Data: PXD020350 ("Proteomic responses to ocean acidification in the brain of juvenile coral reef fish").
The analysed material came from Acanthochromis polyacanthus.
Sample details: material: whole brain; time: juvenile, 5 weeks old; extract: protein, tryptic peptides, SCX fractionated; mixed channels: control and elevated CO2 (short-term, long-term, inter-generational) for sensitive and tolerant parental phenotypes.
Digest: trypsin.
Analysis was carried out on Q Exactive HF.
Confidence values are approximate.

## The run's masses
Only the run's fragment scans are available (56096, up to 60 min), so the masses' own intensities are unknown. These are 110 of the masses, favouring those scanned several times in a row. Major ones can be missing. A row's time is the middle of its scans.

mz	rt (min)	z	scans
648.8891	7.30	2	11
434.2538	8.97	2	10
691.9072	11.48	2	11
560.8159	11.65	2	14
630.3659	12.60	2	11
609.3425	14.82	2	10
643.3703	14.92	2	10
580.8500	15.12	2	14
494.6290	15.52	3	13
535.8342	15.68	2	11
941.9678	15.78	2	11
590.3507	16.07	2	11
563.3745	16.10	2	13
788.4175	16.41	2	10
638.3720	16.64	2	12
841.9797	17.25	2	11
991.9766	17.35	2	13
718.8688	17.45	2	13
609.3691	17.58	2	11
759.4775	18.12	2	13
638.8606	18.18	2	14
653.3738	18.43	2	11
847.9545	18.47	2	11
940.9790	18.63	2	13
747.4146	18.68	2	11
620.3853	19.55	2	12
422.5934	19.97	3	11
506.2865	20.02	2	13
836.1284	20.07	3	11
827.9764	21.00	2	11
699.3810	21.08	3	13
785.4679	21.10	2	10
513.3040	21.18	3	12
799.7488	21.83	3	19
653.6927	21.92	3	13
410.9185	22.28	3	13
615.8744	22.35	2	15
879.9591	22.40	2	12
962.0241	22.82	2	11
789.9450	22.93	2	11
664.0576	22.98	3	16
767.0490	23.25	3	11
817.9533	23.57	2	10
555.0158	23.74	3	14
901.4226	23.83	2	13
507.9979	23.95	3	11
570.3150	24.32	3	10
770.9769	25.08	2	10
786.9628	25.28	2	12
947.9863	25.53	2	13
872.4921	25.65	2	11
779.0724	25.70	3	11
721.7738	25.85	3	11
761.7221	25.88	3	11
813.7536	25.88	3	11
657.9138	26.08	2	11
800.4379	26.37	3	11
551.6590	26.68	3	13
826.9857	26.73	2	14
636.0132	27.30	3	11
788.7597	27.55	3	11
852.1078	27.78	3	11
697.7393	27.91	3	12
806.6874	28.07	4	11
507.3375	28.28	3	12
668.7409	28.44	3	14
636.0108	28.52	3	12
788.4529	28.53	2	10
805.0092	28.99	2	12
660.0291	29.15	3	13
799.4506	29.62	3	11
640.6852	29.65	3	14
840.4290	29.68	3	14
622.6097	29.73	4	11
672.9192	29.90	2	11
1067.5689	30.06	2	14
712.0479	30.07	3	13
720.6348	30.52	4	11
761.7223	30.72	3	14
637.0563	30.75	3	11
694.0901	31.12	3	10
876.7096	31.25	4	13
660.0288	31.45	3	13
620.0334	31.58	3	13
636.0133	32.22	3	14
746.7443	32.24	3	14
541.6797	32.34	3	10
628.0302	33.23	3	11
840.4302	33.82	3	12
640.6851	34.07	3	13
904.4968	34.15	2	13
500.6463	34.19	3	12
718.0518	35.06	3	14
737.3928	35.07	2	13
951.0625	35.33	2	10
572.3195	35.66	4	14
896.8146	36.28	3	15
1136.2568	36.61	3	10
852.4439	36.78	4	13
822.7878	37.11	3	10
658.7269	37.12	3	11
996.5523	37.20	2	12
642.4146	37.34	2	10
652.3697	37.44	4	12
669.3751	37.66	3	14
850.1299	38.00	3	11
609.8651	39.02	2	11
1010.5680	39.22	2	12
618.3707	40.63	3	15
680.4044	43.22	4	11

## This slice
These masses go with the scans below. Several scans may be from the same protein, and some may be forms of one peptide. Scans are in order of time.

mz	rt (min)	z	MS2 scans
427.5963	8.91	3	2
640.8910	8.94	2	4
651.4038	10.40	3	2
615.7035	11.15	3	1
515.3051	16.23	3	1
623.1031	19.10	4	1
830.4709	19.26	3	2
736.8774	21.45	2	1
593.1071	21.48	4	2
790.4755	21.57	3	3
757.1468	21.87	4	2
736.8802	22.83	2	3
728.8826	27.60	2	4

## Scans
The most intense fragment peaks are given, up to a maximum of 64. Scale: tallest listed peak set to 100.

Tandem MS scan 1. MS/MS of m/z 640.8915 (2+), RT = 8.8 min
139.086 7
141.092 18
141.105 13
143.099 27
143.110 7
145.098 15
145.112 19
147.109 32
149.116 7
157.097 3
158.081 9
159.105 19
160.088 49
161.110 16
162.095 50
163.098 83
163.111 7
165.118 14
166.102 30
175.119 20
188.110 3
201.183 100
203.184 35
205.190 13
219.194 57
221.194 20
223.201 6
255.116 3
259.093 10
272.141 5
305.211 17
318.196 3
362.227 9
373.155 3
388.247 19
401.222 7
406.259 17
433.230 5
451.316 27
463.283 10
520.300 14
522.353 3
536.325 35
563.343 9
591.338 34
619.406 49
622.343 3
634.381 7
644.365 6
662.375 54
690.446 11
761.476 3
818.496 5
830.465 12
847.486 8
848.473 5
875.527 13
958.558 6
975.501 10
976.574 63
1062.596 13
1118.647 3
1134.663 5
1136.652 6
First choice: (itraq8)-TGGAAPAK(itraq8)
How sure: 99%
Other contenders: none
Fragment annotation:
139.086 7 unknown
141.092 18 unknown
141.105 13 unknown
143.099 27 unknown
143.110 7 unknown
145.098 15 unknown
145.112 19 unknown
147.109 32 unknown
149.116 7 unknown
157.097 3 unknown
158.081 9 unknown
159.105 19 unknown
160.088 49 unknown
161.110 16 unknown
162.095 50 unknown
163.098 83 unknown
163.111 7 unknown
165.118 14 unknown
166.102 30 unknown
175.119 20 unknown
188.110 3 unknown
201.183 100 unknown
203.184 35 unknown
205.190 13 unknown
219.194 57 unknown
221.194 20 unknown
223.201 6 unknown
255.116 3 unknown
259.093 10 unknown
272.141 5 unknown
305.211 17 whole tag
318.196 3 unknown
362.227 9 unknown
373.155 3 unknown
388.247 19 unknown
401.222 7 unknown
406.259 17 b1
433.230 5 unknown
451.316 27 y1
463.283 10 b2
520.300 14 b3
522.353 3 y2
536.325 35 unknown
563.343 9 a4
591.338 34 b4
619.406 49 y3
622.343 3 unknown
634.381 7 a5
644.365 6 b5-H2O
662.375 54 b5
690.446 11 y4
761.476 3 y5
818.496 5 y6
830.465 12 b7
847.486 8 unknown
848.473 5 unknown
875.527 13 y7
958.558 6 unknown
975.501 10 unknown
976.574 63 unknown
1062.596 13 unknown
1118.647 3 unknown
1134.663 5 unknown
1136.652 6 unknown

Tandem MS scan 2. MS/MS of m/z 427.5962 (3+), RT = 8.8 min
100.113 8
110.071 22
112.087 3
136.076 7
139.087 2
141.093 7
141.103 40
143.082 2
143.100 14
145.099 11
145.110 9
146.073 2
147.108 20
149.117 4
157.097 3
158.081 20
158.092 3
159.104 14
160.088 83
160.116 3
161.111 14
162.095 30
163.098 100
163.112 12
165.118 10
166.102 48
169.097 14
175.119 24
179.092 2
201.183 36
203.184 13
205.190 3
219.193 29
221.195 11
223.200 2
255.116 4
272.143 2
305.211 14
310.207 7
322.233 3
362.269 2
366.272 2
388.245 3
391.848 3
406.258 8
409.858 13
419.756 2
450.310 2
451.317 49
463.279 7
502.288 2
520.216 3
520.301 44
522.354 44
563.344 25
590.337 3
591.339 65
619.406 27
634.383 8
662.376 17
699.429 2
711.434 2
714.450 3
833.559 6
Same neutral mass as scan 1, in a different charge state and at about the same time. Recurring here: scan 1's b1, b2, b3, b4, b5, y1, y2 and y3.
First choice: (itraq8)-TGGAAPAK(itraq8)
How sure: 99%
Other contenders: none
Fragment annotation:
100.113 8 unknown
110.071 22 unknown
112.087 3 unknown
136.076 7 unknown
139.087 2 unknown
141.093 7 unknown
141.103 40 unknown
143.082 2 unknown
143.100 14 unknown
145.099 11 unknown
145.110 9 unknown
146.073 2 unknown
147.108 20 unknown
149.117 4 unknown
157.097 3 unknown
158.081 20 unknown
158.092 3 unknown
159.104 14 unknown
160.088 83 unknown
160.116 3 unknown
161.111 14 unknown
162.095 30 unknown
163.098 100 unknown
163.112 12 unknown
165.118 10 unknown
166.102 48 unknown
169.097 14 unknown
175.119 24 unknown
179.092 2 unknown
201.183 36 unknown
203.184 13 unknown
205.190 3 unknown
219.193 29 unknown
221.195 11 unknown
223.200 2 unknown
255.116 4 unknown
272.143 2 unknown
305.211 14 whole tag
310.207 7 y3(2+)
322.233 3 unknown
362.269 2 unknown
366.272 2 unknown
388.245 3 unknown
391.848 3 unknown
406.258 8 b1
409.858 13 unknown
419.756 2 unknown
450.310 2 unknown
451.317 49 y1
463.279 7 b2
502.288 2 b3-H2O
520.216 3 unknown
520.301 44 b3
522.354 44 y2
563.344 25 a4
590.337 3 unknown
591.339 65 b4
619.406 27 y3
634.383 8 a5
662.376 17 b5
699.429 2 unknown
711.434 2 unknown
714.450 3 unknown
833.559 6 unknown

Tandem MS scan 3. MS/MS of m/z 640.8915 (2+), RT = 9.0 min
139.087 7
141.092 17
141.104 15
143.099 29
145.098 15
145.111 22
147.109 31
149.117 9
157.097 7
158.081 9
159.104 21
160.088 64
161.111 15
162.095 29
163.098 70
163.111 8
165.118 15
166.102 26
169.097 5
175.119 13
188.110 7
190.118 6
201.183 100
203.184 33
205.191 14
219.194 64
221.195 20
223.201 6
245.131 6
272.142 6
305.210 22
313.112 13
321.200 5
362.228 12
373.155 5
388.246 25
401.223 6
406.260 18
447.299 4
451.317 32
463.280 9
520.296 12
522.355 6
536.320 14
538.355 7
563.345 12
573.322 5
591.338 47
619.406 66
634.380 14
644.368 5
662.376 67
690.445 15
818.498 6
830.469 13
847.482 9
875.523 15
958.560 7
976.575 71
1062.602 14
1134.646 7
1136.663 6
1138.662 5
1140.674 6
Same precursor as scan 1 and at about the same time. Shared peaks include that scan's b5, b7, y1, y2, y3, y4, y6 and y7.
First choice: (itraq8)-TGGAAPAK(itraq8)
How sure: 99%
Other contenders: none
Fragment annotation:
139.087 7 unknown
141.092 17 unknown
141.104 15 unknown
143.099 29 unknown
145.098 15 unknown
145.111 22 unknown
147.109 31 unknown
149.117 9 unknown
157.097 7 unknown
158.081 9 unknown
159.104 21 unknown
160.088 64 unknown
161.111 15 unknown
162.095 29 unknown
163.098 70 unknown
163.111 8 unknown
165.118 15 unknown
166.102 26 unknown
169.097 5 unknown
175.119 13 unknown
188.110 7 unknown
190.118 6 unknown
201.183 100 unknown
203.184 33 unknown
205.191 14 unknown
219.194 64 unknown
221.195 20 unknown
223.201 6 unknown
245.131 6 unknown
272.142 6 unknown
305.210 22 whole tag
313.112 13 unknown
321.200 5 unknown
362.228 12 unknown
373.155 5 unknown
388.246 25 unknown
401.223 6 unknown
406.260 18 b1
447.299 4 unknown
451.317 32 y1
463.280 9 b2
520.296 12 b3
522.355 6 y2
536.320 14 unknown
538.355 7 unknown
563.345 12 a4
573.322 5 b4-H2O
591.338 47 b4
619.406 66 y3
634.380 14 a5
644.368 5 b5-H2O
662.376 67 b5
690.445 15 y4
818.498 6 y6
830.469 13 b7
847.482 9 unknown
875.523 15 y7
958.560 7 unknown
976.575 71 unknown
1062.602 14 unknown
1134.646 7 unknown
1136.663 6 unknown
1138.662 5 unknown
1140.674 6 unknown

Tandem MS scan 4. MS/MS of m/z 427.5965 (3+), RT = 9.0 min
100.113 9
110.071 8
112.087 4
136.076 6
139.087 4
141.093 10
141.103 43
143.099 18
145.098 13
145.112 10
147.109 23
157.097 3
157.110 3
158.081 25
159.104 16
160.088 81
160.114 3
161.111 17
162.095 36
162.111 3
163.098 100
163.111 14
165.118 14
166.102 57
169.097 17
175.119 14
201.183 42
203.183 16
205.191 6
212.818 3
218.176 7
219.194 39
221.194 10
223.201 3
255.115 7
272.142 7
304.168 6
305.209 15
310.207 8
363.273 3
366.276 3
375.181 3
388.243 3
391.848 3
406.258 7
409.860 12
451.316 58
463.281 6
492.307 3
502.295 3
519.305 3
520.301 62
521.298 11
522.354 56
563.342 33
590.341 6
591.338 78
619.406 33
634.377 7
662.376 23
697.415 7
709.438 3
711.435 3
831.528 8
Same neutral mass as scan 1, at another charge and at about the same time. Shared peaks include scan 1's b1, b2, b3, b4, b5, y1, y2 and y3.
First choice: (itraq8)-TGGAAPAK(itraq8)
How sure: 99%
Other contenders: none
Fragment annotation:
100.113 9 unknown
110.071 8 unknown
112.087 4 unknown
136.076 6 unknown
139.087 4 unknown
141.093 10 unknown
141.103 43 unknown
143.099 18 unknown
145.098 13 unknown
145.112 10 unknown
147.109 23 unknown
157.097 3 unknown
157.110 3 unknown
158.081 25 unknown
159.104 16 unknown
160.088 81 unknown
160.114 3 unknown
161.111 17 unknown
162.095 36 unknown
162.111 3 unknown
163.098 100 unknown
163.111 14 unknown
165.118 14 unknown
166.102 57 unknown
169.097 17 unknown
175.119 14 unknown
201.183 42 unknown
203.183 16 unknown
205.191 6 unknown
212.818 3 unknown
218.176 7 unknown
219.194 39 unknown
221.194 10 unknown
223.201 3 unknown
255.115 7 unknown
272.142 7 unknown
304.168 6 unknown
305.209 15 whole tag
310.207 8 y3(2+)
363.273 3 unknown
366.276 3 unknown
375.181 3 unknown
388.243 3 unknown
391.848 3 unknown
406.258 7 b1
409.860 12 unknown
451.316 58 y1
463.281 6 b2
492.307 3 a3
502.295 3 b3-H2O
519.305 3 unknown
520.301 62 b3
521.298 11 unknown
522.354 56 y2
563.342 33 a4
590.341 6 unknown
591.338 78 b4
619.406 33 y3
634.377 7 a5
662.376 23 b5
697.415 7 unknown
709.438 3 unknown
711.435 3 unknown
831.528 8 unknown

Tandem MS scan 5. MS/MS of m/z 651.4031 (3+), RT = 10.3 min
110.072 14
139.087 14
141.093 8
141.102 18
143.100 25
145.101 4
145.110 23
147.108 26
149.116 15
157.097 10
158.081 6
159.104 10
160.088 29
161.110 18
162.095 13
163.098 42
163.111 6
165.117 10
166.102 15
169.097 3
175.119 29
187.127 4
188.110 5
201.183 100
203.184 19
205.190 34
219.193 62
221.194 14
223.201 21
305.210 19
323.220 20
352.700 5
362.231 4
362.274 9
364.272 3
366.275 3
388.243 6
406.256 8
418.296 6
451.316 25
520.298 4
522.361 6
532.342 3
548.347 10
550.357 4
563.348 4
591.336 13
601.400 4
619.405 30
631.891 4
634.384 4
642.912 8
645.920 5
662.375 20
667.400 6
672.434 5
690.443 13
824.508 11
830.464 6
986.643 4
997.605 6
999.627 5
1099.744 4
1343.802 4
Compared with scan 1, the neutral mass is about 671.42 Da heavier. Recurring here: scan 1's b3, b4, b5, b7, y1, y2, y3 and y4.
First choice: (itraq8)-TGGAAPAK(itraq8)APAK(itraq8)
How sure: 99%
Other contenders: none
Fragment annotation:
110.072 14 unknown
139.087 14 unknown
141.093 8 unknown
141.102 18 unknown
143.100 25 unknown
145.101 4 unknown
145.110 23 unknown
147.108 26 unknown
149.116 15 unknown
157.097 10 unknown
158.081 6 unknown
159.104 10 unknown
160.088 29 unknown
161.110 18 unknown
162.095 13 unknown
163.098 42 unknown
163.111 6 unknown
165.117 10 unknown
166.102 15 unknown
169.097 3 unknown
175.119 29 unknown
187.127 4 unknown
188.110 5 unknown
201.183 100 unknown
203.184 19 unknown
205.190 34 unknown
219.193 62 unknown
221.194 14 unknown
223.201 21 unknown
305.210 19 whole tag
323.220 20 unknown
352.700 5 unknown
362.231 4 unknown
362.274 9 unknown
364.272 3 unknown
366.275 3 unknown
388.243 6 unknown
406.256 8 b1
418.296 6 unknown
451.316 25 y1
520.298 4 b3
522.361 6 y2
532.342 3 unknown
548.347 10 unknown
550.357 4 unknown
563.348 4 unknown
591.336 13 b4
601.400 4 unknown
619.405 30 y3
631.891 4 b8(2+)
634.384 4 a5
642.912 8 unknown
645.920 5 y7(2+)
662.375 20 b5
667.400 6 b9(2+)
672.434 5 y4-H2O
690.443 13 y4
824.508 11 unknown
830.464 6 b7
986.643 4 unknown
997.605 6 unknown
999.627 5 unknown
1099.744 4 unknown
1343.802 4 unknown

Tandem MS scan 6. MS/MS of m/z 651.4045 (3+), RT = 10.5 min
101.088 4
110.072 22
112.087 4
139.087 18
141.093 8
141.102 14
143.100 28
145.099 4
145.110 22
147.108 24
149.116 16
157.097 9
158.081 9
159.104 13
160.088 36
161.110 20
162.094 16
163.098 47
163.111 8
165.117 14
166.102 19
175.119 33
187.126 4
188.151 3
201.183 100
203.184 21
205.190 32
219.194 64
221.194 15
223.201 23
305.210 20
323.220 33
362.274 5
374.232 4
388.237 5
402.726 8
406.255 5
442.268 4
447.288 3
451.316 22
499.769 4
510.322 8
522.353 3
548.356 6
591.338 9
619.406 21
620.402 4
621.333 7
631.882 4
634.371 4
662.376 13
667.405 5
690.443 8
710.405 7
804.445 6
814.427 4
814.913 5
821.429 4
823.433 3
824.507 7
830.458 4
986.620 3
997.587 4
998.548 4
Same precursor as scan 5 and at about the same time. Recurring here: scan 5's b5, b7, b8(2+), b9(2+), y1, y2, y3 and y4.
First choice: (itraq8)-TGGAAPAK(itraq8)APAK(itraq8)
How sure: 90%
Other contenders: none
Fragment annotation:
101.088 4 unknown
110.072 22 unknown
112.087 4 unknown
139.087 18 unknown
141.093 8 unknown
141.102 14 unknown
143.100 28 unknown
145.099 4 unknown
145.110 22 unknown
147.108 24 unknown
149.116 16 unknown
157.097 9 unknown
158.081 9 unknown
159.104 13 unknown
160.088 36 unknown
161.110 20 unknown
162.094 16 unknown
163.098 47 unknown
163.111 8 unknown
165.117 14 unknown
166.102 19 unknown
175.119 33 unknown
187.126 4 unknown
188.151 3 unknown
201.183 100 unknown
203.184 21 unknown
205.190 32 unknown
219.194 64 unknown
221.194 15 unknown
223.201 23 unknown
305.210 20 whole tag
323.220 33 unknown
362.274 5 unknown
374.232 4 unknown
388.237 5 unknown
402.726 8 unknown
406.255 5 b1
442.268 4 unknown
447.288 3 unknown
451.316 22 y1
499.769 4 unknown
510.322 8 unknown
522.353 3 y2
548.356 6 unknown
591.338 9 b4
619.406 21 y3
620.402 4 unknown
621.333 7 unknown
631.882 4 b8(2+)
634.371 4 unknown
662.376 13 b5
667.405 5 b9(2+)
690.443 8 y4
710.405 7 unknown
804.445 6 unknown
814.427 4 unknown
814.913 5 unknown
821.429 4 unknown
823.433 3 unknown
824.507 7 unknown
830.458 4 b7
986.620 3 unknown
997.587 4 unknown
998.548 4 unknown

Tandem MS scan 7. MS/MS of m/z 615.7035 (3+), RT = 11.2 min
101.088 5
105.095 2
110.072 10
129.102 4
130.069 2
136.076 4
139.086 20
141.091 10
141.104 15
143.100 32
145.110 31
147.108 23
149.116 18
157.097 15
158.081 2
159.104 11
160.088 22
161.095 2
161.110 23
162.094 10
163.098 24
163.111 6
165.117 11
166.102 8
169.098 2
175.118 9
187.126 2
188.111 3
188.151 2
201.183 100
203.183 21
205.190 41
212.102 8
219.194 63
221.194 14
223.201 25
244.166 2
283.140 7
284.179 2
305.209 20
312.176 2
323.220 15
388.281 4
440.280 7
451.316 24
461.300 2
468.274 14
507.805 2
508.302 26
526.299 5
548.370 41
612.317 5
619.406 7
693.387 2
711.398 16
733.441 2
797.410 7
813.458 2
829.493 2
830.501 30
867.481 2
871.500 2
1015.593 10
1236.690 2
First choice: (itraq8)-YK(itraq8)DPNAPK(itraq8)
How sure: 99%
Other contenders: none
Fragment annotation:
101.088 5 unknown
105.095 2 unknown
110.072 10 unknown
129.102 4 unknown
130.069 2 unknown
136.076 4 imm. Y
139.086 20 unknown
141.091 10 unknown
141.104 15 unknown
143.100 32 unknown
145.110 31 unknown
147.108 23 unknown
149.116 18 unknown
157.097 15 unknown
158.081 2 unknown
159.104 11 unknown
160.088 22 unknown
161.095 2 unknown
161.110 23 unknown
162.094 10 unknown
163.098 24 unknown
163.111 6 unknown
165.117 11 unknown
166.102 8 unknown
169.098 2 unknown
175.118 9 unknown
187.126 2 unknown
188.111 3 unknown
188.151 2 unknown
201.183 100 unknown
203.183 21 unknown
205.190 41 unknown
212.102 8 unknown
219.194 63 unknown
221.194 14 unknown
223.201 25 unknown
244.166 2 unknown
283.140 7 unknown
284.179 2 unknown
305.209 20 whole tag
312.176 2 unknown
323.220 15 unknown
388.281 4 unknown
440.280 7 a1
451.316 24 y1
461.300 2 unknown
468.274 14 b1
507.805 2 unknown
508.302 26 b3(2+)
526.299 5 unknown
548.370 41 y2
612.317 5 unknown
619.406 7 y3
693.387 2 unknown
711.398 16 unknown
733.441 2 y4
797.410 7 unknown
813.458 2 unknown
829.493 2 unknown
830.501 30 y5
867.481 2 unknown
871.500 2 unknown
1015.593 10 b3
1236.690 2 unknown

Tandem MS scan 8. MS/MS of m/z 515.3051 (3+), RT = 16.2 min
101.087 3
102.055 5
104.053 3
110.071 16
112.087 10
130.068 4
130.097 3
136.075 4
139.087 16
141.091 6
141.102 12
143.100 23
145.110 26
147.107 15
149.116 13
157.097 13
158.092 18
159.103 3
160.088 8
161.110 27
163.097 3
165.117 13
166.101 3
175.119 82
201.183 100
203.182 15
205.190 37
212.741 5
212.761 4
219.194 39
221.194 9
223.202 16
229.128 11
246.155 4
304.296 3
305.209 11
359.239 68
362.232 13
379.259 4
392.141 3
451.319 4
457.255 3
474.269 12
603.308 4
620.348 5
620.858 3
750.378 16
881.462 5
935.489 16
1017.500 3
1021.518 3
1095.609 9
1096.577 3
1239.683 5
First choice: (itraq8)-GK(itraq8)FEDLAR
How sure: 99%
Other contenders: none
Fragment annotation:
101.087 3 unknown
102.055 5 imm. E
104.053 3 unknown
110.071 16 unknown
112.087 10 imm. R-NH3
130.068 4 unknown
130.097 3 unknown
136.075 4 unknown
139.087 16 unknown
141.091 6 unknown
141.102 12 unknown
143.100 23 unknown
145.110 26 unknown
147.107 15 unknown
149.116 13 unknown
157.097 13 unknown
158.092 18 y1-NH3
159.103 3 unknown
160.088 8 unknown
161.110 27 unknown
163.097 3 unknown
165.117 13 unknown
166.101 3 unknown
175.119 82 y1
201.183 100 unknown
203.182 15 unknown
205.190 37 unknown
212.741 5 unknown
212.761 4 unknown
219.194 39 unknown
221.194 9 unknown
223.202 16 unknown
229.128 11 y2-NH3
246.155 4 y2
304.296 3 unknown
305.209 11 whole tag
359.239 68 y3
362.232 13 b1
379.259 4 unknown
392.141 3 int FED
451.319 4 unknown
457.255 3 unknown
474.269 12 y4
603.308 4 y5
620.348 5 unknown
620.858 3 unknown
750.378 16 y6
881.462 5 unknown
935.489 16 unknown
1017.500 3 unknown
1021.518 3 unknown
1095.609 9 unknown
1096.577 3 unknown
1239.683 5 unknown

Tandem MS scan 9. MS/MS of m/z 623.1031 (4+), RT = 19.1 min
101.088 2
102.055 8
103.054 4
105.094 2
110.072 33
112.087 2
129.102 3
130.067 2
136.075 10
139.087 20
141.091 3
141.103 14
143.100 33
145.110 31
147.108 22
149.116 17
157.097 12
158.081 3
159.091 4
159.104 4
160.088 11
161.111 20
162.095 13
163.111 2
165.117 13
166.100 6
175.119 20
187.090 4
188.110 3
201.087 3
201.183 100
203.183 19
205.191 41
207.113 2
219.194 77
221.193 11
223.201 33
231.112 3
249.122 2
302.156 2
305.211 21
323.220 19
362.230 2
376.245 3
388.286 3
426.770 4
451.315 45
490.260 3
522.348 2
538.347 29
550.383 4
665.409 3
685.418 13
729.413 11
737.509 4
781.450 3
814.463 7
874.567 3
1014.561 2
First choice: (itraq8)-K(itraq8)HPDASVNFAEFSK(itraq8)
How sure: 99%
Other contenders: none
Fragment annotation:
101.088 2 unknown
102.055 8 imm. E
103.054 4 unknown
105.094 2 unknown
110.072 33 imm. H
112.087 2 unknown
129.102 3 unknown
130.067 2 unknown
136.075 10 unknown
139.087 20 unknown
141.091 3 unknown
141.103 14 unknown
143.100 33 unknown
145.110 31 unknown
147.108 22 unknown
149.116 17 unknown
157.097 12 unknown
158.081 3 unknown
159.091 4 unknown
159.104 4 unknown
160.088 11 unknown
161.111 20 unknown
162.095 13 unknown
163.111 2 unknown
165.117 13 unknown
166.100 6 unknown
175.119 20 unknown
187.090 4 unknown
188.110 3 unknown
201.087 3 unknown
201.183 100 unknown
203.183 19 unknown
205.191 41 unknown
207.113 2 unknown
219.194 77 unknown
221.193 11 unknown
223.201 33 unknown
231.112 3 unknown
249.122 2 unknown
302.156 2 unknown
305.211 21 whole tag
323.220 19 unknown
362.230 2 unknown
376.245 3 unknown
388.286 3 unknown
426.770 4 unknown
451.315 45 y1
490.260 3 unknown
522.348 2 unknown
538.347 29 y2
550.383 4 unknown
665.409 3 unknown
685.418 13 y3
729.413 11 b8(2+)
737.509 4 b1
781.450 3 unknown
814.463 7 y4
874.567 3 b2
1014.561 2 unknown

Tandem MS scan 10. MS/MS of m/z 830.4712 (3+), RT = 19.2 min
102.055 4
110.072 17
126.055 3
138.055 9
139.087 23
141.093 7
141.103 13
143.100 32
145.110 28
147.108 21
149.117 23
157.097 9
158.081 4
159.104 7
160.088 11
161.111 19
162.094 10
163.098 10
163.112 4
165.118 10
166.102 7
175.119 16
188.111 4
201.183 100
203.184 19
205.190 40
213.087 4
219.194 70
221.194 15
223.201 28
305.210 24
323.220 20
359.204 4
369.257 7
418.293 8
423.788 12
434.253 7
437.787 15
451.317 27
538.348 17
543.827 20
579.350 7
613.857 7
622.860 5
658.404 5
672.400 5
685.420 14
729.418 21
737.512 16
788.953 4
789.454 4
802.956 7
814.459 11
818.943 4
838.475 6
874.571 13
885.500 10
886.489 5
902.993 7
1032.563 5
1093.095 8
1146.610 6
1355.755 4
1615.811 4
The same neutral mass as scan 9, at another charge and at about the same time. The peaks in common include that scan's b1, b2, b8(2+), y1, y2, y3 and y4.
First choice: (itraq8)-K(itraq8)HPDASVNFAEFSK(itraq8)
How sure: 99%
Other contenders: none
Fragment annotation:
102.055 4 imm. E
110.072 17 imm. H
126.055 3 unknown
138.055 9 unknown
139.087 23 unknown
141.093 7 unknown
141.103 13 unknown
143.100 32 unknown
145.110 28 unknown
147.108 21 unknown
149.117 23 unknown
157.097 9 unknown
158.081 4 unknown
159.104 7 unknown
160.088 11 unknown
161.111 19 unknown
162.094 10 unknown
163.098 10 unknown
163.112 4 unknown
165.118 10 unknown
166.102 7 unknown
175.119 16 unknown
188.111 4 unknown
201.183 100 unknown
203.184 19 unknown
205.190 40 unknown
213.087 4 unknown
219.194 70 unknown
221.194 15 unknown
223.201 28 unknown
305.210 24 whole tag
323.220 20 unknown
359.204 4 unknown
369.257 7 b1(2+)
418.293 8 unknown
423.788 12 unknown
434.253 7 y5-H2O(2+)
437.787 15 b2(2+)
451.317 27 y1
538.348 17 y2
543.827 20 b4(2+)
579.350 7 b5(2+)
613.857 7 b6-H2O(2+)
622.860 5 b6(2+)
658.404 5 unknown
672.400 5 b7(2+)
685.420 14 y3
729.418 21 b8(2+)
737.512 16 b1
788.953 4 unknown
789.454 4 unknown
802.956 7 b9(2+)
814.459 11 y4
818.943 4 unknown
838.475 6 b10(2+)
874.571 13 b2
885.500 10 y5
886.489 5 unknown
902.993 7 b11(2+)
1032.563 5 y6
1093.095 8 unknown
1146.610 6 y7
1355.755 4 unknown
1615.811 4 y12

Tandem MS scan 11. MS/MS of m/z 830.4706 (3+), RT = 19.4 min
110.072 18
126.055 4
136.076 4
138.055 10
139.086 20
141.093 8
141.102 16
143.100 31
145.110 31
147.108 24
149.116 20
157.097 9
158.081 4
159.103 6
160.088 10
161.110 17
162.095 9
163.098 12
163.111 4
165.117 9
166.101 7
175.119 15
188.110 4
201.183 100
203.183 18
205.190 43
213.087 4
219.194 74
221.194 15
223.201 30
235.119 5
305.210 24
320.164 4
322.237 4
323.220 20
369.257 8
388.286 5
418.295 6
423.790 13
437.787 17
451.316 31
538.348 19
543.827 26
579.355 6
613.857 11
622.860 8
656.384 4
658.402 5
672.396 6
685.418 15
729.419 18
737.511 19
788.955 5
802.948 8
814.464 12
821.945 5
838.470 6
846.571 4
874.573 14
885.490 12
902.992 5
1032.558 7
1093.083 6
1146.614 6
Same precursor as scan 10 and at about the same time. Recurring here: scan 10's b11(2+), y1, y2, y3, y4, y5, y6 and y7.
First choice: (itraq8)-K(itraq8)HPDASVNFAEFSK(itraq8)
How sure: 99%
Other contenders: none
Fragment annotation:
110.072 18 imm. H
126.055 4 unknown
136.076 4 unknown
138.055 10 unknown
139.086 20 unknown
141.093 8 unknown
141.102 16 unknown
143.100 31 unknown
145.110 31 unknown
147.108 24 unknown
149.116 20 unknown
157.097 9 unknown
158.081 4 unknown
159.103 6 unknown
160.088 10 unknown
161.110 17 unknown
162.095 9 unknown
163.098 12 unknown
163.111 4 unknown
165.117 9 unknown
166.101 7 unknown
175.119 15 unknown
188.110 4 unknown
201.183 100 unknown
203.183 18 unknown
205.190 43 unknown
213.087 4 unknown
219.194 74 unknown
221.194 15 unknown
223.201 30 unknown
235.119 5 unknown
305.210 24 whole tag
320.164 4 unknown
322.237 4 unknown
323.220 20 unknown
369.257 8 b1(2+)
388.286 5 unknown
418.295 6 unknown
423.790 13 unknown
437.787 17 b2(2+)
451.316 31 y1
538.348 19 y2
543.827 26 b4(2+)
579.355 6 b5(2+)
613.857 11 b6-H2O(2+)
622.860 8 b6(2+)
656.384 4 unknown
658.402 5 unknown
672.396 6 b7(2+)
685.418 15 y3
729.419 18 b8(2+)
737.511 19 b1
788.955 5 unknown
802.948 8 b9(2+)
814.464 12 y4
821.945 5 unknown
838.470 6 b10(2+)
846.571 4 a2
874.573 14 b2
885.490 12 y5
902.992 5 b11(2+)
1032.558 7 y6
1093.083 6 unknown
1146.614 6 y7

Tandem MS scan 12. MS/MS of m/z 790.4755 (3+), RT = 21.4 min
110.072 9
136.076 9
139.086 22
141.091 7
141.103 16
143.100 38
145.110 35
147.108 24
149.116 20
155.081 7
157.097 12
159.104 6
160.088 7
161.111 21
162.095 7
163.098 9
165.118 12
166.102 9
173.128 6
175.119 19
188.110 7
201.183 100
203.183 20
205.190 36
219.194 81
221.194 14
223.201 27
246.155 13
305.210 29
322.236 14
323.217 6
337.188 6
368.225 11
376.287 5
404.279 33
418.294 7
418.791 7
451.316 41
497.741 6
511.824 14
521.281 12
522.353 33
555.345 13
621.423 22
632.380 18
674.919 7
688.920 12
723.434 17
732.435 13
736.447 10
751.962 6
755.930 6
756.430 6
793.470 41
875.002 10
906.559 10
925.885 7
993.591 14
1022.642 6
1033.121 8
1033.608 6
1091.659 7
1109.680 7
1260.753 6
First choice: (itraq8)-VK(itraq8)GESPGLSIGDVAK(itraq8)
How sure: 99%
Other contenders: none
Fragment annotation:
110.072 9 unknown
136.076 9 unknown
139.086 22 unknown
141.091 7 unknown
141.103 16 unknown
143.100 38 unknown
145.110 35 unknown
147.108 24 unknown
149.116 20 unknown
155.081 7 unknown
157.097 12 unknown
159.104 6 unknown
160.088 7 unknown
161.111 21 unknown
162.095 7 unknown
163.098 9 unknown
165.118 12 unknown
166.102 9 unknown
173.128 6 unknown
175.119 19 unknown
188.110 7 unknown
201.183 100 unknown
203.183 20 unknown
205.190 36 unknown
219.194 81 unknown
221.194 14 unknown
223.201 27 unknown
246.155 13 unknown
305.210 29 whole tag
322.236 14 unknown
323.217 6 unknown
337.188 6 unknown
368.225 11 unknown
376.287 5 a1
404.279 33 b1
418.294 7 unknown
418.791 7 b2(2+)
451.316 41 y1
497.741 6 unknown
511.824 14 b4(2+)
521.281 12 unknown
522.353 33 y2
555.345 13 b5(2+)
621.423 22 y3
632.380 18 b7(2+)
674.919 7 unknown
688.920 12 b8(2+)
723.434 17 b9-H2O(2+)
732.435 13 b9(2+)
736.447 10 y4
751.962 6 unknown
755.930 6 unknown
756.430 6 unknown
793.470 41 y5
875.002 10 b12(2+)
906.559 10 y6
925.885 7 unknown
993.591 14 y7
1022.642 6 b4
1033.121 8 unknown
1033.608 6 unknown
1091.659 7 b5-H2O
1109.680 7 b5
1260.753 6 y10

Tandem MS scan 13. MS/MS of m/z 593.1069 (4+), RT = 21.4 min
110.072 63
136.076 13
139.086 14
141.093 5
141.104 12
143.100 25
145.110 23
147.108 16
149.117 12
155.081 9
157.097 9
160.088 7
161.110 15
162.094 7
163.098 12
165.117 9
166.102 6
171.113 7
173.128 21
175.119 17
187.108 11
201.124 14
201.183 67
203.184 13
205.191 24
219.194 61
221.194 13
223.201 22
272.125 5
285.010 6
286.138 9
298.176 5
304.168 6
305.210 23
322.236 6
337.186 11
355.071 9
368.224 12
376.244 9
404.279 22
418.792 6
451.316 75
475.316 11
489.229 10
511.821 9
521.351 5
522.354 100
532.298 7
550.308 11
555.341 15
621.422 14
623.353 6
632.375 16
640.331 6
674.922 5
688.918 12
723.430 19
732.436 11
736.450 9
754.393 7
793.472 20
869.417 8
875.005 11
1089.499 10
The same neutral mass as scan 12, at another charge and at about the same time. Shared peaks include that scan's b8(2+), b9(2+), b12(2+), y1, y2, y3, y4 and y5.
First choice: (itraq8)-VK(itraq8)GESPGLSIGDVAK(itraq8)
How sure: 99%
Other contenders: none
Fragment annotation:
110.072 63 unknown
136.076 13 unknown
139.086 14 unknown
141.093 5 unknown
141.104 12 unknown
143.100 25 unknown
145.110 23 unknown
147.108 16 unknown
149.117 12 unknown
155.081 9 unknown
157.097 9 unknown
160.088 7 unknown
161.110 15 unknown
162.094 7 unknown
163.098 12 unknown
165.117 9 unknown
166.102 6 unknown
171.113 7 unknown
173.128 21 unknown
175.119 17 unknown
187.108 11 unknown
201.124 14 unknown
201.183 67 unknown
203.184 13 unknown
205.191 24 unknown
219.194 61 unknown
221.194 13 unknown
223.201 22 unknown
272.125 5 int GDV
285.010 6 unknown
286.138 9 int IGD
298.176 5 unknown
304.168 6 unknown
305.210 23 whole tag
322.236 6 unknown
337.186 11 unknown
355.071 9 unknown
368.224 12 unknown
376.244 9 unknown
404.279 22 b1
418.792 6 b2(2+)
451.316 75 y1
475.316 11 unknown
489.229 10 unknown
511.821 9 b4(2+)
521.351 5 unknown
522.354 100 y2
532.298 7 unknown
550.308 11 unknown
555.341 15 b5(2+)
621.422 14 y3
623.353 6 unknown
632.375 16 b7(2+)
640.331 6 unknown
674.922 5 unknown
688.918 12 b8(2+)
723.430 19 b9-H2O(2+)
732.436 11 b9(2+)
736.450 9 y4
754.393 7 unknown
793.472 20 y5
869.417 8 unknown
875.005 11 b12(2+)
1089.499 10 unknown

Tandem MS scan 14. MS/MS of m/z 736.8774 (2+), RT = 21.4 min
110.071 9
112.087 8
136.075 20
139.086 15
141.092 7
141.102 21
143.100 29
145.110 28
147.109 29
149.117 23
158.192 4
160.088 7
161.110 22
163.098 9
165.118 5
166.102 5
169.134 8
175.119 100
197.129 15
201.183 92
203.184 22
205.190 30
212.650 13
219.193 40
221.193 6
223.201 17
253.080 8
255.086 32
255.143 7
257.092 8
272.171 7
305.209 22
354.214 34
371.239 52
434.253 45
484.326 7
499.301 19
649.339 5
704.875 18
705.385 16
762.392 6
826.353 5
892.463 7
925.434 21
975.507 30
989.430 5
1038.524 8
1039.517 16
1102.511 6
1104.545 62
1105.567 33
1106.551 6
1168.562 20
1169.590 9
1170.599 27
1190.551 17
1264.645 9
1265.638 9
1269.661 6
First choice: (itraq8)-EM(ox)MNYIPVR
How sure: 80%
Other contenders: (itraq8)-EMM(ox)NYIPVR (20%)
The fragments leave the site open.
Fragment annotation (first sequence):
110.071 9 unknown
112.087 8 imm. R-NH3
136.075 20 imm. Y
139.086 15 unknown
141.092 7 unknown
141.102 21 unknown
143.100 29 unknown
145.110 28 unknown
147.109 29 unknown
149.117 23 unknown
158.192 4 unknown
160.088 7 unknown
161.110 22 unknown
163.098 9 unknown
165.118 5 unknown
166.102 5 unknown
169.134 8 unknown
175.119 100 y1
197.129 15 unknown
201.183 92 unknown
203.184 22 unknown
205.190 30 unknown
212.650 13 unknown
219.193 40 unknown
221.193 6 unknown
223.201 17 unknown
253.080 8 unknown
255.086 32 unknown
255.143 7 unknown
257.092 8 unknown
272.171 7 unknown
305.209 22 whole tag
354.214 34 y3-NH3
371.239 52 y3
434.253 45 b1
484.326 7 y4
499.301 19 unknown
649.339 5 unknown
704.875 18 p-CH4SO(2+)
705.385 16 unknown
762.392 6 unknown
826.353 5 unknown
892.463 7 y7
925.434 21 b5-CH4SO
975.507 30 y8-CH4SO
989.430 5 b5
1038.524 8 b6-CH4SO
1039.517 16 y8
1102.511 6 b6
1104.545 62 unknown
1105.567 33 unknown
1106.551 6 unknown
1168.562 20 unknown
1169.590 9 unknown
1170.599 27 unknown
1190.551 17 unknown
1264.645 9 unknown
1265.638 9 unknown
1269.661 6 unknown

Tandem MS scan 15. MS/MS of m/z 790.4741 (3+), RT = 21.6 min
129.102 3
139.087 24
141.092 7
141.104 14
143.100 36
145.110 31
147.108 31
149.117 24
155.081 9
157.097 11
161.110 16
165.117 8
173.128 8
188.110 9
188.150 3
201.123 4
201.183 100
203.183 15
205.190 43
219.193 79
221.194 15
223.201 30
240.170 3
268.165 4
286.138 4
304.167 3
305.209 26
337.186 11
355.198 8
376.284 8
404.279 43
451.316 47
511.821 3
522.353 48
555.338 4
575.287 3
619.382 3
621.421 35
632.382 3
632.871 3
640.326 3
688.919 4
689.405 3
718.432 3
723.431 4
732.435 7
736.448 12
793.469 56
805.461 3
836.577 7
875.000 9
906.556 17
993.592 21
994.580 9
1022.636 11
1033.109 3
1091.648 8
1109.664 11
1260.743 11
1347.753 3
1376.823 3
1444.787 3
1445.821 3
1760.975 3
Same neutral mass as scan 13, in a different charge state and at about the same time. Shared peaks include scan 13's b8(2+), b9(2+), b12(2+), y1, y2, y3, y4 and y5.
First choice: (itraq8)-VK(itraq8)GESPGLSIGDVAK(itraq8)
How sure: 99%
Other contenders: none
Fragment annotation:
129.102 3 unknown
139.087 24 unknown
141.092 7 unknown
141.104 14 unknown
143.100 36 unknown
145.110 31 unknown
147.108 31 unknown
149.117 24 unknown
155.081 9 unknown
157.097 11 unknown
161.110 16 unknown
165.117 8 unknown
173.128 8 unknown
188.110 9 unknown
188.150 3 unknown
201.123 4 unknown
201.183 100 unknown
203.183 15 unknown
205.190 43 unknown
219.193 79 unknown
221.194 15 unknown
223.201 30 unknown
240.170 3 unknown
268.165 4 int PGL
286.138 4 int IGD
304.167 3 unknown
305.209 26 whole tag
337.186 11 unknown
355.198 8 int SPGL
376.284 8 a1
404.279 43 b1
451.316 47 y1
511.821 3 b4(2+)
522.353 48 y2
555.338 4 b5(2+)
575.287 3 unknown
619.382 3 unknown
621.421 35 y3
632.382 3 b7(2+)
632.871 3 unknown
640.326 3 unknown
688.919 4 b8(2+)
689.405 3 unknown
718.432 3 y4-H2O
723.431 4 b9-H2O(2+)
732.435 7 b9(2+)
736.448 12 y4
793.469 56 y5
805.461 3 unknown
836.577 7 b2
875.000 9 b12(2+)
906.556 17 y6
993.592 21 y7
994.580 9 unknown
1022.636 11 b4
1033.109 3 unknown
1091.648 8 unknown
1109.664 11 b5
1260.743 11 y10
1347.753 3 unknown
1376.823 3 b8
1444.787 3 unknown
1445.821 3 unknown
1760.975 3 unknown

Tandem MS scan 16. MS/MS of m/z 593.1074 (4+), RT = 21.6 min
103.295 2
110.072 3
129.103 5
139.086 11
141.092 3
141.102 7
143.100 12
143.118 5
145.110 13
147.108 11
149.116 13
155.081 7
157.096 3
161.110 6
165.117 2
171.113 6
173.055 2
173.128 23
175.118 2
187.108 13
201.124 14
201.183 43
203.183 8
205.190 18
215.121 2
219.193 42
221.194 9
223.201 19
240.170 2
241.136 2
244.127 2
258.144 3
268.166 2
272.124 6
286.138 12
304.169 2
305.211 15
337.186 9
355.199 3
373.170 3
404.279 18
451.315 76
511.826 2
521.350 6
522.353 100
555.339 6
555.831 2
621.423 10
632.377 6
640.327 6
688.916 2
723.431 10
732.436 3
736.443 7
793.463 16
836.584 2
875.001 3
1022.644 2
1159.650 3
The same neutral mass as scan 15, in a different charge state and at about the same time. Shared peaks include that scan's b8(2+), b9(2+), b12(2+), y1, y2, y3, y4 and y5.
First choice: (itraq8)-VK(itraq8)GESPGLSIGDVAK(itraq8)
How sure: 99%
Other contenders: none
Fragment annotation:
103.295 2 unknown
110.072 3 unknown
129.103 5 unknown
139.086 11 unknown
141.092 3 unknown
141.102 7 unknown
143.100 12 unknown
143.118 5 int GL-CO
145.110 13 unknown
147.108 11 unknown
149.116 13 unknown
155.081 7 int PG
157.096 3 unknown
161.110 6 unknown
165.117 2 unknown
171.113 6 int GL
173.055 2 int GD
173.128 23 int LS-CO
175.118 2 unknown
187.108 13 unknown
201.124 14 int LS
201.183 43 unknown
203.183 8 unknown
205.190 18 unknown
215.121 2 unknown
219.193 42 unknown
221.194 9 unknown
223.201 19 unknown
240.170 2 unknown
241.136 2 unknown
244.127 2 unknown
258.144 3 int GLS
268.166 2 int PGL
272.124 6 int GDV
286.138 12 int IGD
304.169 2 unknown
305.211 15 whole tag
337.186 9 unknown
355.199 3 unknown
373.170 3 int SIGD
404.279 18 b1
451.315 76 y1
511.826 2 b4(2+)
521.350 6 unknown
522.353 100 y2
555.339 6 b5(2+)
555.831 2 unknown
621.423 10 y3
632.377 6 b7(2+)
640.327 6 unknown
688.916 2 b8(2+)
723.431 10 b9-H2O(2+)
732.436 3 b9(2+)
736.443 7 y4
793.463 16 y5
836.584 2 b2
875.001 3 b12(2+)
1022.644 2 b4
1159.650 3 unknown

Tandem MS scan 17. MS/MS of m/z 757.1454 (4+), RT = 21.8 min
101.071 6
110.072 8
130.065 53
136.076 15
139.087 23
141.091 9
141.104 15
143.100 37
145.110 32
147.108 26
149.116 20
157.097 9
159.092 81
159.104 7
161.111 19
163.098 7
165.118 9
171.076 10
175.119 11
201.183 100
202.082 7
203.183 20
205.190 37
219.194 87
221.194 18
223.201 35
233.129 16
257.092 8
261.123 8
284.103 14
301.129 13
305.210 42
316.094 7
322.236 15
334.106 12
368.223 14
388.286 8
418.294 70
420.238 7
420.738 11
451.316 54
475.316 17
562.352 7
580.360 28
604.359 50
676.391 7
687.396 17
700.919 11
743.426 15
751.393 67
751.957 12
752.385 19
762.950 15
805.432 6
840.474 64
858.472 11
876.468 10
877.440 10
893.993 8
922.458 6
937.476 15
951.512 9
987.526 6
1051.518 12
First choice: (itraq8)-LGEM(ox)WNSTAAEDK(itraq8)QPYEK(itraq8)
How sure: 99%
Other contenders: none
Fragment annotation:
101.071 6 imm. Q
110.072 8 unknown
130.065 53 unknown
136.076 15 imm. Y
139.087 23 unknown
141.091 9 unknown
141.104 15 unknown
143.100 37 unknown
145.110 32 unknown
147.108 26 unknown
149.116 20 unknown
157.097 9 unknown
159.092 81 imm. W
159.104 7 unknown
161.111 19 unknown
163.098 7 unknown
165.118 9 unknown
171.076 10 unknown
175.119 11 unknown
201.183 100 unknown
202.082 7 unknown
203.183 20 unknown
205.190 37 unknown
219.194 87 unknown
221.194 18 unknown
223.201 35 unknown
233.129 16 unknown
257.092 8 unknown
261.123 8 unknown
284.103 14 unknown
301.129 13 unknown
305.210 42 whole tag
316.094 7 int GEM(ox)-H2O
322.236 15 unknown
334.106 12 int GEM(ox)
368.223 14 unknown
388.286 8 unknown
418.294 70 b1
420.238 7 unknown
420.738 11 y4(2+)
451.316 54 y1
475.316 17 b2
562.352 7 y2-H2O
580.360 28 y2
604.359 50 b3
676.391 7 int DK(itraq8)Q
687.396 17 b4-CH4SO
700.919 11 y6(2+)
743.426 15 y3
751.393 67 b4
751.957 12 unknown
752.385 19 unknown
762.950 15 unknown
805.432 6 int EDK(itraq8)Q
840.474 64 y4
858.472 11 y9(2+)
876.468 10 unknown
877.440 10 unknown
893.993 8 y10(2+)
922.458 6 unknown
937.476 15 b5
951.512 9 y5-NH3
987.526 6 unknown
1051.518 12 b6

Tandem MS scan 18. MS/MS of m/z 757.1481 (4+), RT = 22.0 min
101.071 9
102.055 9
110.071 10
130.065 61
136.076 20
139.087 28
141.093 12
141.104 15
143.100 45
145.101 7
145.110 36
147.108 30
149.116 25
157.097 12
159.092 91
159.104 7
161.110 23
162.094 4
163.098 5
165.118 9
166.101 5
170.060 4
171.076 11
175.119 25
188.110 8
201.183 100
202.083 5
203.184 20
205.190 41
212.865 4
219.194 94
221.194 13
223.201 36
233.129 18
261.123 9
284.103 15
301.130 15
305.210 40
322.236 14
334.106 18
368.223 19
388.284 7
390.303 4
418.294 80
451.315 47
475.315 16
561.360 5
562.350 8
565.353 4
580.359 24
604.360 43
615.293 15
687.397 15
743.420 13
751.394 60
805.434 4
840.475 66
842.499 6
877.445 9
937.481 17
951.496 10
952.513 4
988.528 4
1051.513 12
Same precursor as scan 17 and at about the same time. Shared peaks include scan 17's b3, b4, b5, b6, y1, y2, y3 and y4.
First choice: (itraq8)-LGEM(ox)WNSTAAEDK(itraq8)QPYEK(itraq8)
How sure: 99%
Other contenders: none
Fragment annotation:
101.071 9 imm. Q
102.055 9 imm. E
110.071 10 unknown
130.065 61 unknown
136.076 20 imm. Y
139.087 28 unknown
141.093 12 unknown
141.104 15 unknown
143.100 45 unknown
145.101 7 unknown
145.110 36 unknown
147.108 30 unknown
149.116 25 unknown
157.097 12 unknown
159.092 91 imm. W
159.104 7 unknown
161.110 23 unknown
162.094 4 unknown
163.098 5 unknown
165.118 9 unknown
166.101 5 unknown
170.060 4 unknown
171.076 11 unknown
175.119 25 unknown
188.110 8 unknown
201.183 100 unknown
202.083 5 unknown
203.184 20 unknown
205.190 41 unknown
212.865 4 unknown
219.194 94 unknown
221.194 13 unknown
223.201 36 unknown
233.129 18 unknown
261.123 9 unknown
284.103 15 unknown
301.130 15 unknown
305.210 40 whole tag
322.236 14 unknown
334.106 18 int GEM(ox)
368.223 19 unknown
388.284 7 unknown
390.303 4 a1
418.294 80 b1
451.315 47 y1
475.315 16 b2
561.360 5 unknown
562.350 8 y2-H2O
565.353 4 unknown
580.359 24 y2
604.360 43 b3
615.293 15 unknown
687.397 15 b4-CH4SO
743.420 13 y3
751.394 60 b4
805.434 4 int EDK(itraq8)Q
840.475 66 y4
842.499 6 unknown
877.445 9 unknown
937.481 17 b5
951.496 10 y5-NH3
952.513 4 unknown
988.528 4 unknown
1051.513 12 b6

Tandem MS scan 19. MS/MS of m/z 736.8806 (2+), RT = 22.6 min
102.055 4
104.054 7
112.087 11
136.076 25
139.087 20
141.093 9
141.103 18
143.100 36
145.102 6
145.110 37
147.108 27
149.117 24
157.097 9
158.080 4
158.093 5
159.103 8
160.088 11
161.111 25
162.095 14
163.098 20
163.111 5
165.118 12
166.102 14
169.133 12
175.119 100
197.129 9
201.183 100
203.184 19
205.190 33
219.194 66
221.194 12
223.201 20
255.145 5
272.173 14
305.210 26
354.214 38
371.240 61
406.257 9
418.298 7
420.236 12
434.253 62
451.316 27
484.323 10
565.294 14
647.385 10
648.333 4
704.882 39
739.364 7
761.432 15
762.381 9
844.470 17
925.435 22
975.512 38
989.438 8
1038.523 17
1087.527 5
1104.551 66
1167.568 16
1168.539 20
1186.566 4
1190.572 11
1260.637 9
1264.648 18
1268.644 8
First choice: (itraq8)-EMM(ox)NYIPVR
How sure: 98%
Other contenders: none
Fragment annotation:
102.055 4 imm. E
104.054 7 imm. M
112.087 11 imm. R-NH3
136.076 25 imm. Y
139.087 20 unknown
141.093 9 unknown
141.103 18 unknown
143.100 36 unknown
145.102 6 unknown
145.110 37 unknown
147.108 27 unknown
149.117 24 unknown
157.097 9 unknown
158.080 4 unknown
158.093 5 y1-NH3
159.103 8 unknown
160.088 11 unknown
161.111 25 unknown
162.095 14 unknown
163.098 20 unknown
163.111 5 unknown
165.118 12 unknown
166.102 14 unknown
169.133 12 unknown
175.119 100 y1
197.129 9 unknown
201.183 100 unknown
203.184 19 unknown
205.190 33 unknown
219.194 66 unknown
221.194 12 unknown
223.201 20 unknown
255.145 5 unknown
272.173 14 unknown
305.210 26 whole tag
354.214 38 y3-NH3
371.240 61 y3
406.257 9 a1
418.298 7 unknown
420.236 12 unknown
434.253 62 b1
451.316 27 unknown
484.323 10 y4
565.294 14 b2
647.385 10 y5
648.333 4 b3-CH4SO
704.882 39 p-CH4SO(2+)
739.364 7 unknown
761.432 15 y6
762.381 9 unknown
844.470 17 y7-CH4SO
925.435 22 b5-CH4SO
975.512 38 y8-CH4SO
989.438 8 b5
1038.523 17 b6-CH4SO
1087.527 5 unknown
1104.551 66 unknown
1167.568 16 unknown
1168.539 20 unknown
1186.566 4 unknown
1190.572 11 unknown
1260.637 9 unknown
1264.648 18 unknown
1268.644 8 unknown

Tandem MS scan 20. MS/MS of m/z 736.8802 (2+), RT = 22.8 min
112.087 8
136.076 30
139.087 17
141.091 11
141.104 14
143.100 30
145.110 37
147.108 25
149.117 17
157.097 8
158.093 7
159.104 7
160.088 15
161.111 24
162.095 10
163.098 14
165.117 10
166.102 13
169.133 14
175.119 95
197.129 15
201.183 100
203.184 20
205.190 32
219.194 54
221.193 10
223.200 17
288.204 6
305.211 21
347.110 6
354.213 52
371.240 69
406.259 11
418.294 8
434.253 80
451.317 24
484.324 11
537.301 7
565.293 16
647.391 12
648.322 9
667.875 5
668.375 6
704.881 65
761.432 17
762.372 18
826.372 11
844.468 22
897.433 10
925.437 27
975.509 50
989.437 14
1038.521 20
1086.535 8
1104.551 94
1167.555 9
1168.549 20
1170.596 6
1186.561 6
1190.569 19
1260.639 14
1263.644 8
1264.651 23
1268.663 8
The same precursor as scan 19 and at about the same time. The peaks in common include that scan's b1, b2, b5, y1, y3, y4, y5 and y6.
First choice: (itraq8)-EMM(ox)NYIPVR
How sure: 98%
Other contenders: none
Fragment annotation:
112.087 8 imm. R-NH3
136.076 30 imm. Y
139.087 17 unknown
141.091 11 unknown
141.104 14 unknown
143.100 30 unknown
145.110 37 unknown
147.108 25 unknown
149.117 17 unknown
157.097 8 unknown
158.093 7 y1-NH3
159.104 7 unknown
160.088 15 unknown
161.111 24 unknown
162.095 10 unknown
163.098 14 unknown
165.117 10 unknown
166.102 13 unknown
169.133 14 unknown
175.119 95 y1
197.129 15 unknown
201.183 100 unknown
203.184 20 unknown
205.190 32 unknown
219.194 54 unknown
221.193 10 unknown
223.200 17 unknown
288.204 6 unknown
305.211 21 whole tag
347.110 6 unknown
354.213 52 y3-NH3
371.240 69 y3
406.259 11 a1
418.294 8 unknown
434.253 80 b1
451.317 24 unknown
484.324 11 y4
537.301 7 a2
565.293 16 b2
647.391 12 y5
648.322 9 unknown
667.875 5 unknown
668.375 6 unknown
704.881 65 p-CH4SO(2+)
761.432 17 y6
762.372 18 b4-CH4SO
826.372 11 b4
844.468 22 y7-CH4SO
897.433 10 unknown
925.437 27 b5-CH4SO
975.509 50 y8-CH4SO
989.437 14 b5
1038.521 20 b6-CH4SO
1086.535 8 unknown
1104.551 94 unknown
1167.555 9 unknown
1168.549 20 unknown
1170.596 6 unknown
1186.561 6 unknown
1190.569 19 unknown
1260.639 14 unknown
1263.644 8 unknown
1264.651 23 unknown
1268.663 8 unknown

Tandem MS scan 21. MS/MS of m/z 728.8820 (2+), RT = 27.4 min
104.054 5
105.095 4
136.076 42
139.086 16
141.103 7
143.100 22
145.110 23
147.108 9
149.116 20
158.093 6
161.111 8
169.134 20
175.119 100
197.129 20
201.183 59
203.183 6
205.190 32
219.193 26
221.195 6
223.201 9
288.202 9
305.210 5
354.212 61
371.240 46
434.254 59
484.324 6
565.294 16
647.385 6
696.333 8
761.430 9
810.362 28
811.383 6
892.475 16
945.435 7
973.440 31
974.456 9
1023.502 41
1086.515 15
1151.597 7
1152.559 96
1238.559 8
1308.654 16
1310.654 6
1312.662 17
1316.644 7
Relative to scan 20, this peptide measures about 16.00 Da lighter. The peaks in common include that scan's b1, b2, y1, y3, y4, y5 and y6. Shifted by that mass: that scan's b5 to 973.44.
First choice: (itraq8)-EMMNYIPVR
How sure: 99%
Other contenders: none
Fragment annotation:
104.054 5 imm. M
105.095 4 unknown
136.076 42 imm. Y
139.086 16 unknown
141.103 7 unknown
143.100 22 unknown
145.110 23 unknown
147.108 9 unknown
149.116 20 unknown
158.093 6 y1-NH3
161.111 8 unknown
169.134 20 int PV-CO
175.119 100 y1
197.129 20 int PV
201.183 59 unknown
203.183 6 unknown
205.190 32 unknown
219.193 26 unknown
221.195 6 unknown
223.201 9 unknown
288.202 9 unknown
305.210 5 whole tag
354.212 61 y3-NH3
371.240 46 y3
434.254 59 b1
484.324 6 y4
565.294 16 b2
647.385 6 y5
696.333 8 b3
761.430 9 y6
810.362 28 unknown
811.383 6 unknown
892.475 16 y7
945.435 7 unknown
973.440 31 b5
974.456 9 unknown
1023.502 41 y8
1086.515 15 b6
1151.597 7 unknown
1152.559 96 unknown
1238.559 8 unknown
1308.654 16 unknown
1310.654 6 unknown
1312.662 17 unknown
1316.644 7 unknown

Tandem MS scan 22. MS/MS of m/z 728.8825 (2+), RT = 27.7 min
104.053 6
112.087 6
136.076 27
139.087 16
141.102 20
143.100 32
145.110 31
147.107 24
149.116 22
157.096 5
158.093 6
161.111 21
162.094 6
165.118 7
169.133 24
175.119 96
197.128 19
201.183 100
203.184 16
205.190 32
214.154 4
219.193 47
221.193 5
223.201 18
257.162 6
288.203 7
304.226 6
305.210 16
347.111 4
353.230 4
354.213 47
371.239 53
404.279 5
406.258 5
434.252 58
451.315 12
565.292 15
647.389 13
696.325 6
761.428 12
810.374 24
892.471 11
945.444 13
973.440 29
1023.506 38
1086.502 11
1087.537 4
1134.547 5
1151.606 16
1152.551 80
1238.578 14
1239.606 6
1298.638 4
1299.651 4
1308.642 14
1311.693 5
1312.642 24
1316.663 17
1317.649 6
The same precursor as scan 21 and at about the same time. The peaks in common include that scan's b3, b5, y1, y3, y5, y6, y7 and y8.
First choice: (itraq8)-EMMNYIPVR
How sure: 99%
Other contenders: none
Fragment annotation:
104.053 6 imm. M
112.087 6 imm. R-NH3
136.076 27 imm. Y
139.087 16 unknown
141.102 20 unknown
143.100 32 unknown
145.110 31 unknown
147.107 24 unknown
149.116 22 unknown
157.096 5 unknown
158.093 6 y1-NH3
161.111 21 unknown
162.094 6 unknown
165.118 7 unknown
169.133 24 unknown
175.119 96 y1
197.128 19 unknown
201.183 100 unknown
203.184 16 unknown
205.190 32 unknown
214.154 4 unknown
219.193 47 unknown
221.193 5 unknown
223.201 18 unknown
257.162 6 y2-NH3
288.203 7 unknown
304.226 6 unknown
305.210 16 whole tag
347.111 4 unknown
353.230 4 y3-H2O
354.213 47 y3-NH3
371.239 53 y3
404.279 5 unknown
406.258 5 a1
434.252 58 b1
451.315 12 unknown
565.292 15 b2
647.389 13 y5
696.325 6 b3
761.428 12 y6
810.374 24 b4
892.471 11 y7
945.444 13 a5
973.440 29 b5
1023.506 38 y8
1086.502 11 unknown
1087.537 4 unknown
1134.547 5 unknown
1151.606 16 unknown
1152.551 80 unknown
1238.578 14 unknown
1239.606 6 unknown
1298.638 4 unknown
1299.651 4 unknown
1308.642 14 unknown
1311.693 5 unknown
1312.642 24 unknown
1316.663 17 unknown
1317.649 6 unknown

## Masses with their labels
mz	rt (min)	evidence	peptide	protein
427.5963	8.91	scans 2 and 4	(itraq8)-TGGAAPAK(itraq8)	High mobility group-T protein-like (A0A3Q1GMG2)
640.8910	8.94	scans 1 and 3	(itraq8)-TGGAAPAK(itraq8)	High mobility group-T protein-like (A0A3Q1GMG2)
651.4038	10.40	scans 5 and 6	(itraq8)-TGGAAPAK(itraq8)APAK(itraq8)	High mobility group-T protein-like (A0A3Q1GMG2)
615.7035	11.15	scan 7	(itraq8)-YK(itraq8)DPNAPK(itraq8)	High mobility group-T protein-like (A0A3Q1GMG2)
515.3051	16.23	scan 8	(itraq8)-GK(itraq8)FEDLAR	High mobility group-T protein-like (A0A3Q1GMG2)
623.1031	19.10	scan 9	(itraq8)-K(itraq8)HPDASVNFAEFSK(itraq8)	High mobility group-T protein-like (A0A3Q1GMG2)
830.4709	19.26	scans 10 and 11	(itraq8)-K(itraq8)HPDASVNFAEFSK(itraq8)	High mobility group-T protein-like (A0A3Q1GMG2)
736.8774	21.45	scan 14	(itraq8)-EM(ox)MNYIPVR (site uncertain)	High mobility group-T protein-like (A0A3Q1GMG2)
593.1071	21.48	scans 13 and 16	(itraq8)-VK(itraq8)GESPGLSIGDVAK(itraq8)	High mobility group-T protein-like (A0A3Q1GMG2)
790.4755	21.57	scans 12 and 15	(itraq8)-VK(itraq8)GESPGLSIGDVAK(itraq8)	High mobility group-T protein-like (A0A3Q1GMG2)
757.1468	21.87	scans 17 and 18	(itraq8)-LGEM(ox)WNSTAAEDK(itraq8)QPYEK(itraq8)	High mobility group-T protein-like (A0A3Q1GMG2)
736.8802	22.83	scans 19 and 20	(itraq8)-EMM(ox)NYIPVR	High mobility group-T protein-like (A0A3Q1GMG2)
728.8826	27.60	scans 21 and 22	(itraq8)-EMMNYIPVR	High mobility group-T protein-like (A0A3Q1GMG2)

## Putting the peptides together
- Scans 1, 2, 3, 4, 5, 6, 7, 8, 9, 10, 11, 12, 13, 14, 15, 16, 17, 18, 19, 20, 21 and 22: 8 peptides of High mobility group-T protein-like (A0A3Q1GMG2). These scans cover residues 29-42, 57-64, 73-81, 88-95, 112-126, 128-145 and 167-178 of its 206 residues.